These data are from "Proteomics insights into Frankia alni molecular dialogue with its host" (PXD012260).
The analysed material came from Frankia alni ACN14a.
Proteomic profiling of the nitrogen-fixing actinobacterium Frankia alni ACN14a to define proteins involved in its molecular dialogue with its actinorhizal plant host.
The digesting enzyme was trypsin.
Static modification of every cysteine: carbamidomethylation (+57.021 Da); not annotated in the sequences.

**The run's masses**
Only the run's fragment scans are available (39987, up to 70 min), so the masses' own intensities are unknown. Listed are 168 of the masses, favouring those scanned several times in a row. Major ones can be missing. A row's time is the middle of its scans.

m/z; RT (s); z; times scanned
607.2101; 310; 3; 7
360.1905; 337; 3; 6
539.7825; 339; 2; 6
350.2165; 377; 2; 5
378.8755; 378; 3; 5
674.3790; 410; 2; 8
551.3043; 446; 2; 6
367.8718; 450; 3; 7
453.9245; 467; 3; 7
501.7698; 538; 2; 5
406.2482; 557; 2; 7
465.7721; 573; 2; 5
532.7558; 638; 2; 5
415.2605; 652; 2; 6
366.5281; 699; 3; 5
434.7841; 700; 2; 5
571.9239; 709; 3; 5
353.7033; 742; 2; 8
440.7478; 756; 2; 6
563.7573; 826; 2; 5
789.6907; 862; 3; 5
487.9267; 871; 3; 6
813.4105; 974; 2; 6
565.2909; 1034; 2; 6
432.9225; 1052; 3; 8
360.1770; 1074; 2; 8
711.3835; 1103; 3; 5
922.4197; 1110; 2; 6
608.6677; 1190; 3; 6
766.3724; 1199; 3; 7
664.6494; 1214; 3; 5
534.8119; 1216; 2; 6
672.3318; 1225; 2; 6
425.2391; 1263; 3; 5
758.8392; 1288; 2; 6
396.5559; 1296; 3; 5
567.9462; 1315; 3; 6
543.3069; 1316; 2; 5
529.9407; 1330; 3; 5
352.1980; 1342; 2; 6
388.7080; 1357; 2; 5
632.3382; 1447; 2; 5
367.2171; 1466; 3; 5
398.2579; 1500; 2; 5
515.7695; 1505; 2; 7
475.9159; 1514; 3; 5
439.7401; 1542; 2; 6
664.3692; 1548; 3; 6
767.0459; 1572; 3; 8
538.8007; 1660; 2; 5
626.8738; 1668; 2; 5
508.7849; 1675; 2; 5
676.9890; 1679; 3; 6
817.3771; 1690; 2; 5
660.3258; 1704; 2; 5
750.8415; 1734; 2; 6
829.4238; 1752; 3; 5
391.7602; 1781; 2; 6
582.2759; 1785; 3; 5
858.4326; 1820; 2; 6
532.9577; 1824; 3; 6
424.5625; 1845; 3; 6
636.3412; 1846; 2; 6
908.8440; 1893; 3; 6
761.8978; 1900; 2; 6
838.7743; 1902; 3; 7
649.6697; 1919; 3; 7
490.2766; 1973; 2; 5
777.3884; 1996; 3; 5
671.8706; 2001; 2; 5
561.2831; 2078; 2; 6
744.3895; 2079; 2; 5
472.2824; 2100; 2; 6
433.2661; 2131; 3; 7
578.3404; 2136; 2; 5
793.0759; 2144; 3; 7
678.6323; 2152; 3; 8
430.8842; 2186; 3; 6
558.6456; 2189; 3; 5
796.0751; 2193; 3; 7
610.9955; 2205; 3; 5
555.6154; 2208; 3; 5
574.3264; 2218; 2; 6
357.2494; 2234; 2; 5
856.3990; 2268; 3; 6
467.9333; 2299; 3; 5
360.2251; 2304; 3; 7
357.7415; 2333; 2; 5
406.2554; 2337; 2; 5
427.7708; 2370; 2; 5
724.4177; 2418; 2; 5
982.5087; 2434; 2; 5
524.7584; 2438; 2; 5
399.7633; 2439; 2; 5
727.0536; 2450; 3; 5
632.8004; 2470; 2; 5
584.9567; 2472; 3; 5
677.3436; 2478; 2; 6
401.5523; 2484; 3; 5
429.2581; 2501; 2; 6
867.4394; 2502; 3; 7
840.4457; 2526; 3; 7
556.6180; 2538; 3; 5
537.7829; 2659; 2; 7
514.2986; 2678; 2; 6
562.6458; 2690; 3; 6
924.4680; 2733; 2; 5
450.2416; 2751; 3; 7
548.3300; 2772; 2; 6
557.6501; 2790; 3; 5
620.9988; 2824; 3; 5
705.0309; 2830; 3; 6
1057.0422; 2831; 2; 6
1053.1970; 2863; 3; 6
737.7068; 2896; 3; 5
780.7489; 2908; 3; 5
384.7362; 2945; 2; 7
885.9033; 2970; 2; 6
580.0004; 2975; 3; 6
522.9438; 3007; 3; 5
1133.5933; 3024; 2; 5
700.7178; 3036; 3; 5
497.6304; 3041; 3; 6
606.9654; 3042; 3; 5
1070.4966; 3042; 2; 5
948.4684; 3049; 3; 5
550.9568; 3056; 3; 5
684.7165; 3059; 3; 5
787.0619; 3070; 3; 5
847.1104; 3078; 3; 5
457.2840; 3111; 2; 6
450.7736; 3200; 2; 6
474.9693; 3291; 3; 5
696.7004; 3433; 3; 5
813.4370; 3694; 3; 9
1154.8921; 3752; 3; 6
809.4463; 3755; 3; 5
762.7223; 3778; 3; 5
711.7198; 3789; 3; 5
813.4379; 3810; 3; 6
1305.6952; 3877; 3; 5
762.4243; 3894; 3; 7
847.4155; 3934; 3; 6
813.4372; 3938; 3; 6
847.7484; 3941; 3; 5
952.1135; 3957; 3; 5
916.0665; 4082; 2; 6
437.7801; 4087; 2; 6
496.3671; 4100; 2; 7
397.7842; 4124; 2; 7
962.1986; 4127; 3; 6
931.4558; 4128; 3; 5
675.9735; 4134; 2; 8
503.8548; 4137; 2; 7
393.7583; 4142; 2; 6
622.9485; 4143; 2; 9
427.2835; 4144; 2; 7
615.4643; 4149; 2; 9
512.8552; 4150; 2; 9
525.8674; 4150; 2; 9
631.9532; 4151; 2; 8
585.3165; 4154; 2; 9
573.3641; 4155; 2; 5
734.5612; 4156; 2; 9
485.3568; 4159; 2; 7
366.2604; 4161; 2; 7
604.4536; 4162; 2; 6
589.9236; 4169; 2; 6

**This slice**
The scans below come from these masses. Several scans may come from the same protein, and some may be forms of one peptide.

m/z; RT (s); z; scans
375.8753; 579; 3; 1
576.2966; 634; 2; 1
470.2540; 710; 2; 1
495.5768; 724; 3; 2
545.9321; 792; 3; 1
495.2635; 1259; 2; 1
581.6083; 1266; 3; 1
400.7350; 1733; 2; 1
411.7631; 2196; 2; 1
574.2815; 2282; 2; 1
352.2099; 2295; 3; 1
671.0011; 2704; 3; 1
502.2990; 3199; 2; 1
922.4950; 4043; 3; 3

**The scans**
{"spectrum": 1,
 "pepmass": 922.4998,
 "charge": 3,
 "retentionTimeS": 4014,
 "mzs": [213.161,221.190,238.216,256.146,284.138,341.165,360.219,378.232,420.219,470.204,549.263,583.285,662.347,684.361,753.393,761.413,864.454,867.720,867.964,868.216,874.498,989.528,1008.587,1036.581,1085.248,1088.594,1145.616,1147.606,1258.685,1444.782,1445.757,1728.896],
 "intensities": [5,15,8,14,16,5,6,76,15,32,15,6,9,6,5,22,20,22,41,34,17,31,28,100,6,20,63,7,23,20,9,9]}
ID: unassigned
Several fragments fit a peptide of similar m/z: VLAERDPAALPWGELGVDIVIESTGR, charge 3, m/z 921.83; its peaks: 213.16 is b2; 420.22 is y4; 549.26 is y5; 662.35 is y6; 761.41 is y7; 874.50 is y8; 989.53 is y9; 1036.58 is b10; 1088.59 is y10; 1145.62 is y11

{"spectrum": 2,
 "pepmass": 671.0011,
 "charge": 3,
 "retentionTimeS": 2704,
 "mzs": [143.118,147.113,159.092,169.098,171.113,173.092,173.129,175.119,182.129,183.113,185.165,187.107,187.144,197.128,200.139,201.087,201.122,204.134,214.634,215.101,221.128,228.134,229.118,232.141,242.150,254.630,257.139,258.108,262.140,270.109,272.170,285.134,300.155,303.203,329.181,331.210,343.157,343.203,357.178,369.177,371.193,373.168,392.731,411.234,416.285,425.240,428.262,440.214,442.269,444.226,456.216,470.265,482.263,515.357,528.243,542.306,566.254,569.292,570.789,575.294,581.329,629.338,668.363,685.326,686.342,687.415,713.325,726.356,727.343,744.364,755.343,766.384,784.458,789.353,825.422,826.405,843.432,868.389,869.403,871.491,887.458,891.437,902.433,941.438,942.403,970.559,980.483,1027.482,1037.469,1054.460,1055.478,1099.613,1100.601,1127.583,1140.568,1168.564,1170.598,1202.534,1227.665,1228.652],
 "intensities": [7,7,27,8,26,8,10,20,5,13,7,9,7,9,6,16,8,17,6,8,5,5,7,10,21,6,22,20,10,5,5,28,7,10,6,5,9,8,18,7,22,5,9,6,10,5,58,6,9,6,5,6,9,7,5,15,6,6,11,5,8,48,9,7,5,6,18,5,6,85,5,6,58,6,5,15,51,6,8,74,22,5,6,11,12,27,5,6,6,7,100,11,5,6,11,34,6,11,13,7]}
ID: IGEEHFIDGGIVDSNPVGR
Reliability: very strong, 99%
Also possible: none
Assignments: 175.12 is y1; 232.14 is y2; 331.21 is y3; 428.26 is y4; 214.63 is y4^2+; 542.31 is y5; 629.34 is y6; 744.36 is y7; 843.43 is y8; 171.11 is b2; 300.16 is b3; 566.25 is b5; 713.33 is b6; 826.41 is b7; 941.44 is b8; 1055.48 is b10; 528.24 is b10^2+; 1168.56 is b11; 411.23 is y4-17; 726.36 is y7-18; 727.34 is y7-17; 825.42 is y8-18; 1037.47 is b10-18; 143.12 is a2; 1027.48 is a10; 1140.57 is a11; 187.11 is int(VD-28); 197.13 is int(PV); 201.12 is int(ID-28); 215.10 is int(VD); 228.13 is int(GGI); 229.12 is int(ID); 257.14 is int(HF-28); 285.13 is int(HF)
Probably co-isolated: IGAEVSPGDVLVGK, charge 2, m/z 670.87; its peaks: 147.11 is y1; 204.13 is y2; 242.15 is b3; 303.20 is y3; 371.19 is b4; 416.29 is y4; 470.27 is b5; 515.36 is y5; 784.46 is y8; 871.49 is y9; 970.56 is y10; 1227.67 is y13

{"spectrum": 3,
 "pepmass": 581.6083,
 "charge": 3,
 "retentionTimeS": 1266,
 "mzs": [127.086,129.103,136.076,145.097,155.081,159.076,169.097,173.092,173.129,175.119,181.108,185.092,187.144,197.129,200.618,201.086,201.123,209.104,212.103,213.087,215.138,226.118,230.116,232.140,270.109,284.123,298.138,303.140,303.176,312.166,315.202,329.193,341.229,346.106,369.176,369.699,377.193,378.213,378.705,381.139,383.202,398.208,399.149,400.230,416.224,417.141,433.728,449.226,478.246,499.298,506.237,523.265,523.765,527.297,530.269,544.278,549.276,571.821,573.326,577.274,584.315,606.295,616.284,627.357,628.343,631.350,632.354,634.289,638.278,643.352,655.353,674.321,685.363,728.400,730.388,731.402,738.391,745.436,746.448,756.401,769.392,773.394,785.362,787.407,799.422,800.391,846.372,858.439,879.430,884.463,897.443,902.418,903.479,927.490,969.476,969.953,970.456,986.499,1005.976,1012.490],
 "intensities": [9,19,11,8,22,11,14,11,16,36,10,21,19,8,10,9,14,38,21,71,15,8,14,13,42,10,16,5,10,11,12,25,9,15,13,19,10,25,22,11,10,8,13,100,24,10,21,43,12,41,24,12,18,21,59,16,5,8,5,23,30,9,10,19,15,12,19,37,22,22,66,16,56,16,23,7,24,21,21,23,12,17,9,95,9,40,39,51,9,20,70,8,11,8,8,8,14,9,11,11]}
ID: HAPAEAGPDPDGEVPAGR
Reliability: very strong, 99%
Also possible: none
Assignments: 175.12 is y1; 232.14 is y2; 303.18 is y3; 400.23 is y4; 200.62 is y4^2+; 499.30 is y5; 628.34 is y6; 685.36 is y7; 800.39 is y8; 897.44 is y9; 449.23 is y9^2+; 209.10 is b2; 377.19 is b4; 506.24 is b5; 577.27 is b6; 634.29 is b7; 846.37 is b9; 383.20 is y4-17; 879.43 is y9-18; 616.28 is b7-18; 181.11 is a2; 549.28 is a6; 226.12 is int(AGP); 270.11 is int(GPD); 298.14 is int(PAE); 369.18 is int(APAE); 399.15 is int(PDGE)
Probably co-isolated: RALGEGATQAGSLNSPGR, charge 3, m/z 581.30; its peaks: 329.19 is y3; 341.23 is b3; 416.22 is y4; 527.30 is b5; 530.27 is y5; 584.32 is b6; 643.35 is y6; 655.35 is b7; 730.39 is y7; 756.40 is b8; 787.41 is y8; 858.44 is y9; 884.46 is b9; 986.50 is y10

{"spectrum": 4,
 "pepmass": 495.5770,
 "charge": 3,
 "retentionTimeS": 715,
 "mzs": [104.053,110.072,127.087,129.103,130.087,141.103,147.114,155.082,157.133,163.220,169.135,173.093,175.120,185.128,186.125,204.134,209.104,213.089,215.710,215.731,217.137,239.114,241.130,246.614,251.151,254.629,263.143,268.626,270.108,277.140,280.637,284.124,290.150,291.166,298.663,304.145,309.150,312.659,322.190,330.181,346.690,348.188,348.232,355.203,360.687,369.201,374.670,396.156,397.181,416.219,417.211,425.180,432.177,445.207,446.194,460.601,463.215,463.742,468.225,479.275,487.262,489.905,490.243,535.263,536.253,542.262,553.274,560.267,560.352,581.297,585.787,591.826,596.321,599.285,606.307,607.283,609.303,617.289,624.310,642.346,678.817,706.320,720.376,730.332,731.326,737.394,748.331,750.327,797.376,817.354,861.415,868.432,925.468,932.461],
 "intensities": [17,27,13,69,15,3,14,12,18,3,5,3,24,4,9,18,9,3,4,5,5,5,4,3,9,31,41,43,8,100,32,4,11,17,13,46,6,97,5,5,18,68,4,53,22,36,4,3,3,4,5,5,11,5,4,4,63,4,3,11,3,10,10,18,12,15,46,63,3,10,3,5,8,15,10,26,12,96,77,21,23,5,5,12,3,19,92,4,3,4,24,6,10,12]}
ID: no reliable match

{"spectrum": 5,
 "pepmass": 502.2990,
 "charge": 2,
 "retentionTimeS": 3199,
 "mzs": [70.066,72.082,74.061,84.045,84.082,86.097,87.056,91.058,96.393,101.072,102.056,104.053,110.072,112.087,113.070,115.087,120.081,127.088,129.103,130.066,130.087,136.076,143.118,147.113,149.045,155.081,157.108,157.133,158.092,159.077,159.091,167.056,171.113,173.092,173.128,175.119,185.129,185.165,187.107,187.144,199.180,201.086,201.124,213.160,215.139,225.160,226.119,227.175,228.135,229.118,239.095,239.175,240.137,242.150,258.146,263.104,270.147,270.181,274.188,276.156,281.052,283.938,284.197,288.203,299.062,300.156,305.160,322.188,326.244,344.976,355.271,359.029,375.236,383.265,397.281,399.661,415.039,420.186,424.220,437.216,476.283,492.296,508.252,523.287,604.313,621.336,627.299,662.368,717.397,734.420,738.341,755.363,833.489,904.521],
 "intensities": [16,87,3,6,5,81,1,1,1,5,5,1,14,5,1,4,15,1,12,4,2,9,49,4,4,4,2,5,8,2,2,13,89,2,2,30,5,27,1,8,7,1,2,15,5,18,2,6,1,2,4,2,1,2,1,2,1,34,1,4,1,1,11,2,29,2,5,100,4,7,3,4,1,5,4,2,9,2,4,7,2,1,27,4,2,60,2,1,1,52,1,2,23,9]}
ID: VAVLLADFR
Reliability: very strong, 99%
Also possible: none
Assignments: 175.12 is y1; 322.19 is y2; 437.22 is y3; 508.25 is y4; 621.34 is y5; 734.42 is y6; 833.49 is y7; 904.52 is y8; 171.11 is b2; 270.18 is b3; 383.27 is b4; 157.11 is y1-18; 158.09 is y1-17; 305.16 is y2-17; 420.19 is y3-17; 604.31 is y5-17; 717.40 is y6-17; 143.12 is a2; 355.27 is a4; 157.13 is int(LA-28); 185.13 is int(LA); 185.17 is int(VL-28); 199.18 is int(LL-28); 213.16 is int(VL); 227.18 is int(LL); 263.10 is int(DF); 284.20 is int(AVL); 300.16 is int(LAD); 326.24 is int(VLL); 397.28 is int(AVLL); 72.08 is Imm-V; 86.10 is Imm-L/I; 112.09 is Imm-R-17; 120.08 is Imm-F

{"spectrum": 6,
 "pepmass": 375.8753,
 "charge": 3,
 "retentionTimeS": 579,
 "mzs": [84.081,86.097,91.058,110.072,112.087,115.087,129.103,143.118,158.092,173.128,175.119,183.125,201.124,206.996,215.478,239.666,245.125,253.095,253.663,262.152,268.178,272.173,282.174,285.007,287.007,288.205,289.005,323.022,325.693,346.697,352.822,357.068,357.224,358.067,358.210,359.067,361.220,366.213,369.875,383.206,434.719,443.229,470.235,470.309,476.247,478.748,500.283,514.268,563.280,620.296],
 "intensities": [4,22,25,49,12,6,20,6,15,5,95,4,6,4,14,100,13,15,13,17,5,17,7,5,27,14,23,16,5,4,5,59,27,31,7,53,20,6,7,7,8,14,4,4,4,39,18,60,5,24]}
ID: VRLHGSDVSR
Reliability: very strong, 99%
Also possible: none
Assignments: 175.12 is y1; 262.15 is y2; 361.22 is y3; 476.25 is y4; 563.28 is y5; 620.30 is y6; 253.66 is b4^2+; 282.17 is b5^2+; 325.69 is b6^2+; 383.21 is b7^2+; 158.09 is y1-17; 245.13 is y2-17; 369.88 is p-18^3+; 86.10 is Imm-L/I; 110.07 is Imm-H; 112.09 is Imm-R-17

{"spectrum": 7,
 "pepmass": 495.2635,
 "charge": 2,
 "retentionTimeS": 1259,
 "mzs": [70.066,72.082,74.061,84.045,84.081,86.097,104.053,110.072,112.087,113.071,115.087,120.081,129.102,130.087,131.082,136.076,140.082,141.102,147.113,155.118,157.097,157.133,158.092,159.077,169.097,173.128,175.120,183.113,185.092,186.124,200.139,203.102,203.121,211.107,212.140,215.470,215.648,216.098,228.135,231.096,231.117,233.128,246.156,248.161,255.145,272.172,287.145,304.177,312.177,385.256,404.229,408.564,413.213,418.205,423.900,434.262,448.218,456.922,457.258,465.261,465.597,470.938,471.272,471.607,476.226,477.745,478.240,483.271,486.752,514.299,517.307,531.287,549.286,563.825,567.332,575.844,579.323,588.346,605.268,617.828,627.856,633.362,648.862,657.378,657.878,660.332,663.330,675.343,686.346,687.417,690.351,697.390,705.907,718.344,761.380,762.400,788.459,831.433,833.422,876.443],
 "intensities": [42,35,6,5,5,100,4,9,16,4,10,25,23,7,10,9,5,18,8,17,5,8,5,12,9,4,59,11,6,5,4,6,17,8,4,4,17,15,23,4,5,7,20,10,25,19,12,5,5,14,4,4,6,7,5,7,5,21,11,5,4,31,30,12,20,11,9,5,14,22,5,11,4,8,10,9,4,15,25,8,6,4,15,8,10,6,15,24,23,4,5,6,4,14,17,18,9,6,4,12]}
ID: FRGDEIPR
Reliability: very strong, 99%
Also possible: none
Assignments: 175.12 is y1; 272.17 is y2; 385.26 is y3; 514.30 is y4; 686.35 is y6; 304.18 is b2; 476.23 is b4; 605.27 is b5; 158.09 is y1-17; 255.15 is y2-17; 413.21 is y7-17^2+; 486.75 is p-17^2+; 70.07 is Imm-P; 84.05 is Imm-E-18; 86.10 is Imm-L/I; 112.09 is Imm-R-17; 120.08 is Imm-F
Probably co-isolated: SAGVSGLGEGR, charge 2, m/z 495.25; its peaks: 159.08 is b2; 216.10 is b3; 418.21 is y4; 531.29 is y5; 675.34 is y7; 831.43 is y9

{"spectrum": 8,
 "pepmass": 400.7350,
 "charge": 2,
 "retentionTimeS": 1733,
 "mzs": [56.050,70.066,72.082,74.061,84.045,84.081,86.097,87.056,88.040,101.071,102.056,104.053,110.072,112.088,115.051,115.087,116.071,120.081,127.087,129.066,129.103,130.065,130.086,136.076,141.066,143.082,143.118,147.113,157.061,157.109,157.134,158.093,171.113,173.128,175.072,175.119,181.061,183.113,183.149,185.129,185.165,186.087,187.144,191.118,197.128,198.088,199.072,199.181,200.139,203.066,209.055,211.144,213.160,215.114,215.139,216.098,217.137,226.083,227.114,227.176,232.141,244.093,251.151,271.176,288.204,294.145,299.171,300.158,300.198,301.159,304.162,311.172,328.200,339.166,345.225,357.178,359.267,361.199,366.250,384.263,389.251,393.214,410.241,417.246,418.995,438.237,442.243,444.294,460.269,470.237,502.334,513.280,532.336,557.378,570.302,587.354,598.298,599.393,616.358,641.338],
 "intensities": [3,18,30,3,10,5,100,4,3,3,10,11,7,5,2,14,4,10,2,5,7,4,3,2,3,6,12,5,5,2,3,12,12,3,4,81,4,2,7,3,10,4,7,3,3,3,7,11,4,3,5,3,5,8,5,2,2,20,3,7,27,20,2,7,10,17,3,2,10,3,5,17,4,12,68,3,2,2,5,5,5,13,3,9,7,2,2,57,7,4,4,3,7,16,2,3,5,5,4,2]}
ID: ENIVLGR
Reliability: strong, 90%
Also possible: none
Assignments: 175.12 is y1; 232.14 is y2; 345.23 is y3; 444.29 is y4; 557.38 is y5; 244.09 is b2; 357.18 is b3; 157.11 is y1-18; 158.09 is y1-17; 215.11 is y2-17; 328.20 is y3-17; 226.08 is b2-18; 339.17 is b3-18; 438.24 is b4-18; 102.06 is a1; 216.10 is a2; 143.12 is int(LG-28); 171.11 is int(LG); 185.17 is int(IV-28); 213.16 is int(IV); 72.08 is Imm-V; 84.05 is Imm-E-18; 86.10 is Imm-L/I; 87.06 is Imm-N; 112.09 is Imm-R-17

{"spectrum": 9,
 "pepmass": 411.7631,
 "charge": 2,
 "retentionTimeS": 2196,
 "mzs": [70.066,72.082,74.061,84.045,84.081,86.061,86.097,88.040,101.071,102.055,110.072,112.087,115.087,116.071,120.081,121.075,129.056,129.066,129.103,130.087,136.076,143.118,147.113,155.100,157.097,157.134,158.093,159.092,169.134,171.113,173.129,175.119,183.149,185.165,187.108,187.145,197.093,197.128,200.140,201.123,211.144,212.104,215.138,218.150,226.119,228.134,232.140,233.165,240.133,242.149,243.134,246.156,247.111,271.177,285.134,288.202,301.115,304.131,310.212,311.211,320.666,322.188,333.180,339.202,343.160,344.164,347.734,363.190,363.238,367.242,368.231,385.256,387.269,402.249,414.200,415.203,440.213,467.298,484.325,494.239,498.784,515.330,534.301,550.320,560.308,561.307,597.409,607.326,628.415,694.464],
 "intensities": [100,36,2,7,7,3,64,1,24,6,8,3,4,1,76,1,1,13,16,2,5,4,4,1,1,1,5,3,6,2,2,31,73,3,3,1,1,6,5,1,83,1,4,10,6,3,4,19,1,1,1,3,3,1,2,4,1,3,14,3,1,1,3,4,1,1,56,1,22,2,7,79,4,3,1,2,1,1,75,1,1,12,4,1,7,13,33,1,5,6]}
ID: GAPLVPLR
Reliability: very strong, 99%
Also possible: none
Assignments: 175.12 is y1; 288.20 is y2; 385.26 is y3; 484.33 is y4; 597.41 is y5; 694.46 is y6; 347.73 is y6^2+; 129.07 is b2; 226.12 is b3; 339.20 is b4; 158.09 is y1-17; 271.18 is y2-17; 368.23 is y3-17; 467.30 is y4-17; 101.07 is a2; 311.21 is a4; 169.13 is int(VP-28); 183.15 is int(PL-28); 197.13 is int(VP); 211.14 is int(PL); 310.21 is int(PLV); 70.07 is Imm-P; 72.08 is Imm-V; 86.10 is Imm-L/I; 112.09 is Imm-R-17

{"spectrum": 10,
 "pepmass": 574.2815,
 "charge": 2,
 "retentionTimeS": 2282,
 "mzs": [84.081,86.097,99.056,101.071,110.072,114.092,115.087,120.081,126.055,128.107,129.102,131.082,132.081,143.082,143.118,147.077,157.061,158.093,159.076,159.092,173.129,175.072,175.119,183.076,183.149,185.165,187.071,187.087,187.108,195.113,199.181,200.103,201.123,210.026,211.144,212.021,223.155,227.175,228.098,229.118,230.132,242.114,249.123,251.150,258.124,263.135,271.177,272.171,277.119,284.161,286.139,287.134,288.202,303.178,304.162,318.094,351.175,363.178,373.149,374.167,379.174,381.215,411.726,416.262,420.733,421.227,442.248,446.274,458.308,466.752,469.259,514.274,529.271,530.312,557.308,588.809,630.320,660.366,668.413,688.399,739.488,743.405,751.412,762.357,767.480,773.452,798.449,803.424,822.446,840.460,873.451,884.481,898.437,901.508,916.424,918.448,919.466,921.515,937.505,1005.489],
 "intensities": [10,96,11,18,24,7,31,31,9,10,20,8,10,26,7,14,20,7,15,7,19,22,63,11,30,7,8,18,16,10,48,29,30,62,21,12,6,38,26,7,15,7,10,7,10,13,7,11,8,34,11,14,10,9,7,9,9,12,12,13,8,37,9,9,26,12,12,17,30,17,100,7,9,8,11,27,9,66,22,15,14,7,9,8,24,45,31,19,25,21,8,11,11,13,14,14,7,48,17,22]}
ID: AASDDLESALR
Reliability: very strong, 99%
Also possible: none
Assignments: 175.12 is y1; 288.20 is y2; 446.27 is y4; 688.40 is y6; 803.42 is y7; 918.45 is y8; 1005.49 is y9; 143.08 is b2; 158.09 is y1-17; 271.18 is y2-17; 557.31 is y5-18; 115.09 is a2; 86.10 is Imm-L/I
Probably co-isolated: ILVADRVPPPA, charge 2, m/z 574.35; its peaks: 187.11 is y2; 227.18 is b2; 284.16 is y3; 381.22 is y4; 668.41 is b6; 751.41 is y7; 767.48 is b7; 822.45 is y8; 921.52 is y9

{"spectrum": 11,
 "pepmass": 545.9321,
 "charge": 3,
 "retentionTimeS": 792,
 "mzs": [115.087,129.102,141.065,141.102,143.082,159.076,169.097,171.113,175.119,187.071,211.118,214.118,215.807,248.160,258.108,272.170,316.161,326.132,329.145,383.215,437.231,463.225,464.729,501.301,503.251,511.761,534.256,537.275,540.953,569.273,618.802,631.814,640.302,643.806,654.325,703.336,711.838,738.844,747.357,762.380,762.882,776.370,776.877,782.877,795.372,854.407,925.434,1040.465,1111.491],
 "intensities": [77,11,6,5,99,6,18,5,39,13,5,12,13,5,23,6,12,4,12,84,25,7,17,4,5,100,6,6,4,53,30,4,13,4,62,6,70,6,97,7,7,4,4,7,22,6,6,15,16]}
ID: AAADAVDARPEADHAR
Reliability: very strong, 99%
Also possible: none
Assignments: 175.12 is y1; 383.22 is y3; 569.27 is y5; 795.37 is y7; 511.76 is y9^2+; 618.80 is y11^2+; 654.33 is y12^2+; 711.84 is y13^2+; 747.36 is y14^2+; 782.88 is y15^2+; 143.08 is b2; 214.12 is b3; 329.15 is b4; 534.26 is b11^2+; 738.84 is y14-17^2+; 115.09 is a2; 159.08 is int(AD-28); 171.11 is int(AV); 187.07 is int(AD); 258.11 is int(AAD)

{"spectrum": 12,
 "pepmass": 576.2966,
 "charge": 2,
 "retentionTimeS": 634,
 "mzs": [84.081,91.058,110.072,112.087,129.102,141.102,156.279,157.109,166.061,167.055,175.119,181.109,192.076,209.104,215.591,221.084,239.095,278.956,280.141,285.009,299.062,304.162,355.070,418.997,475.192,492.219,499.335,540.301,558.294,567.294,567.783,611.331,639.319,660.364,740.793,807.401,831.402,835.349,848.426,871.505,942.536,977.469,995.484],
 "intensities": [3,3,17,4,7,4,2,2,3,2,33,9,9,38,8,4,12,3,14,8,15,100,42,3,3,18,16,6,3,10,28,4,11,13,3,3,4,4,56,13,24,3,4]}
ID: RYGDKLDER
Reliability: weak, 50%
Also possible: none
Assignments: 175.12 is y1; 304.16 is y2; 660.36 is y5; 995.48 is y8; 492.22 is b4; 848.43 is b7; 977.47 is b8; 157.11 is y1-18; 475.19 is b4-17; 831.40 is b7-17; 567.29 is p-18^2+; 567.78 is p-17^2+; 84.08 is Imm-K-17; 112.09 is Imm-R-17
Probably co-isolated: AHASVADVPKR, charge 2, m/z 575.82; its peaks: 209.10 is b2; 280.14 is b3; 499.34 is y4; 871.51 is y8; 942.54 is y9

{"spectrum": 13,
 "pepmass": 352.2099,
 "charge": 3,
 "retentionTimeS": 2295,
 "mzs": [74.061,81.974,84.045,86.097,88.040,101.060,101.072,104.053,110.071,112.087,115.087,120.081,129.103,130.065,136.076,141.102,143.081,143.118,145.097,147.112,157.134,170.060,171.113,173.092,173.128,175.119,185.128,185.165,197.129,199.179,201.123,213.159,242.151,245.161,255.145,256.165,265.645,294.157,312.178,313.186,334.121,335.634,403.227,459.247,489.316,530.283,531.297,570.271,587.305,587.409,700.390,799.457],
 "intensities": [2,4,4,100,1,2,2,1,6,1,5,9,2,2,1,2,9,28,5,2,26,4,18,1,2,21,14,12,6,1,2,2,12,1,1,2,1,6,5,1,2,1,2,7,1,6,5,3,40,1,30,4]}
ID: LAAVLGAFHR
Reliability: very strong, 99%
Also possible: none
Assignments: 175.12 is y1; 312.18 is y2; 459.25 is y3; 530.28 is y4; 265.65 is y4^2+; 587.31 is y5; 294.16 is y5^2+; 700.39 is y6; 799.46 is y7; 185.13 is b2; 256.17 is b3; 157.13 is a2; 115.09 is int(AA-28); 143.08 is int(AA); 143.12 is int(AV-28); 171.11 is int(AV); 185.17 is int(VL-28); 213.16 is int(VL); 242.15 is int(AAV); 86.10 is Imm-L/I; 110.07 is Imm-H; 112.09 is Imm-R-17; 120.08 is Imm-F

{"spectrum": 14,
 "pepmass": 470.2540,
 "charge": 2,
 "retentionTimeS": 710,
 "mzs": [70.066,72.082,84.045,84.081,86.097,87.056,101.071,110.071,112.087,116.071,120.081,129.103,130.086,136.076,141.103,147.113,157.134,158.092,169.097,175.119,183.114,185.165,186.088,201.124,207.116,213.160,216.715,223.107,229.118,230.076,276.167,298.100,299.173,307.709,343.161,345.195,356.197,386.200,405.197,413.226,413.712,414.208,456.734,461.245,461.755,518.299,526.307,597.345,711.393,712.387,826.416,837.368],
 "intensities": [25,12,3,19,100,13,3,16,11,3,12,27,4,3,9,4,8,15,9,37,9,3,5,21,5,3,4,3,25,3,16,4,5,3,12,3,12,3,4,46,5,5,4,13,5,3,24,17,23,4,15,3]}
ID: LDNAIHTR
Reliability: very strong, 99%
Also possible: none
Assignments: 175.12 is y1; 276.17 is y2; 413.23 is y3; 526.31 is y4; 597.35 is y5; 299.17 is y5^2+; 711.39 is y6; 356.20 is y6^2+; 826.42 is y7; 413.71 is y7^2+; 229.12 is b2; 343.16 is b3; 158.09 is y1-17; 405.20 is y7-17^2+; 201.12 is a2; 461.25 is p-18^2+; 186.09 is int(NA); 230.08 is int(DN); 86.10 is Imm-L/I; 87.06 is Imm-N; 110.07 is Imm-H; 112.09 is Imm-R-17

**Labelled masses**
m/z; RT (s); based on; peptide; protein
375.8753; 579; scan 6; VRLHGSDVSR; Sulfate-transporting ATPase (Q0RKF5)
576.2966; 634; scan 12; RYGDKLDER (uncertain); histidine kinase (Q0RSX8), if the peptide is right
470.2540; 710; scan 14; LDNAIHTR; histidine kinase (Q0RSX8)
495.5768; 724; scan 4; unknown; -
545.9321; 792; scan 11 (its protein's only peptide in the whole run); AAADAVDARPEADHAR; Acyl-CoA dehydrogenase (Q0RTW6) (rests on one peptide)
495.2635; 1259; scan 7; FRGDEIPR; histidine kinase (Q0RSX8)
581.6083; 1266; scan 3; HAPAEAGPDPDGEVPAGR; Transcription regulator PadR N-terminal domain-containing protein (Q0RAQ8)
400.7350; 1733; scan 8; ENIVLGR; Sulfate-transporting ATPase (Q0RKF5)
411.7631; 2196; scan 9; GAPLVPLR; PNPLA domain-containing protein (Q0RSP5)
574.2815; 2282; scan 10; AASDDLESALR; histidine kinase (Q0RSX8)
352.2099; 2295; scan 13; LAAVLGAFHR; Transcription regulator PadR N-terminal domain-containing protein (Q0RAQ8)
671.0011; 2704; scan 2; IGEEHFIDGGIVDSNPVGR; PNPLA domain-containing protein (Q0RSP5)
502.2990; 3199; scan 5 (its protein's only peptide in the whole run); VAVLLADFR; Thioredoxin reductase (Q0RPC2) (rests on one peptide)
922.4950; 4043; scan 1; unknown; -

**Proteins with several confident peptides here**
- Scans 2 and 9: 2 peptides of PNPLA domain-containing protein (FRAAL0742, Q0RSP5). These scans cover residues 152-170 and 235-242 of its 278 residues.
- Scans 3 and 13: 2 peptides of Transcription regulator PadR N-terminal domain-containing protein (FRAAL6859, Q0RAQ8). These scans cover residues 24-33 and 259-276 of its 276 residues.
- Scans 6 and 8: 2 peptides of Sulfate-transporting ATPase (FRAAL3359, Q0RKF5). These scans cover residues 751-760 and 788-794 of its 989 residues.
- Scans 7, 10 and 14: 3 peptides of histidine kinase (FRAAL0652, Q0RSX8). These scans cover residues 30-37, 152-162 and 405-412 of its 560 residues. Scan 12 may belong here too.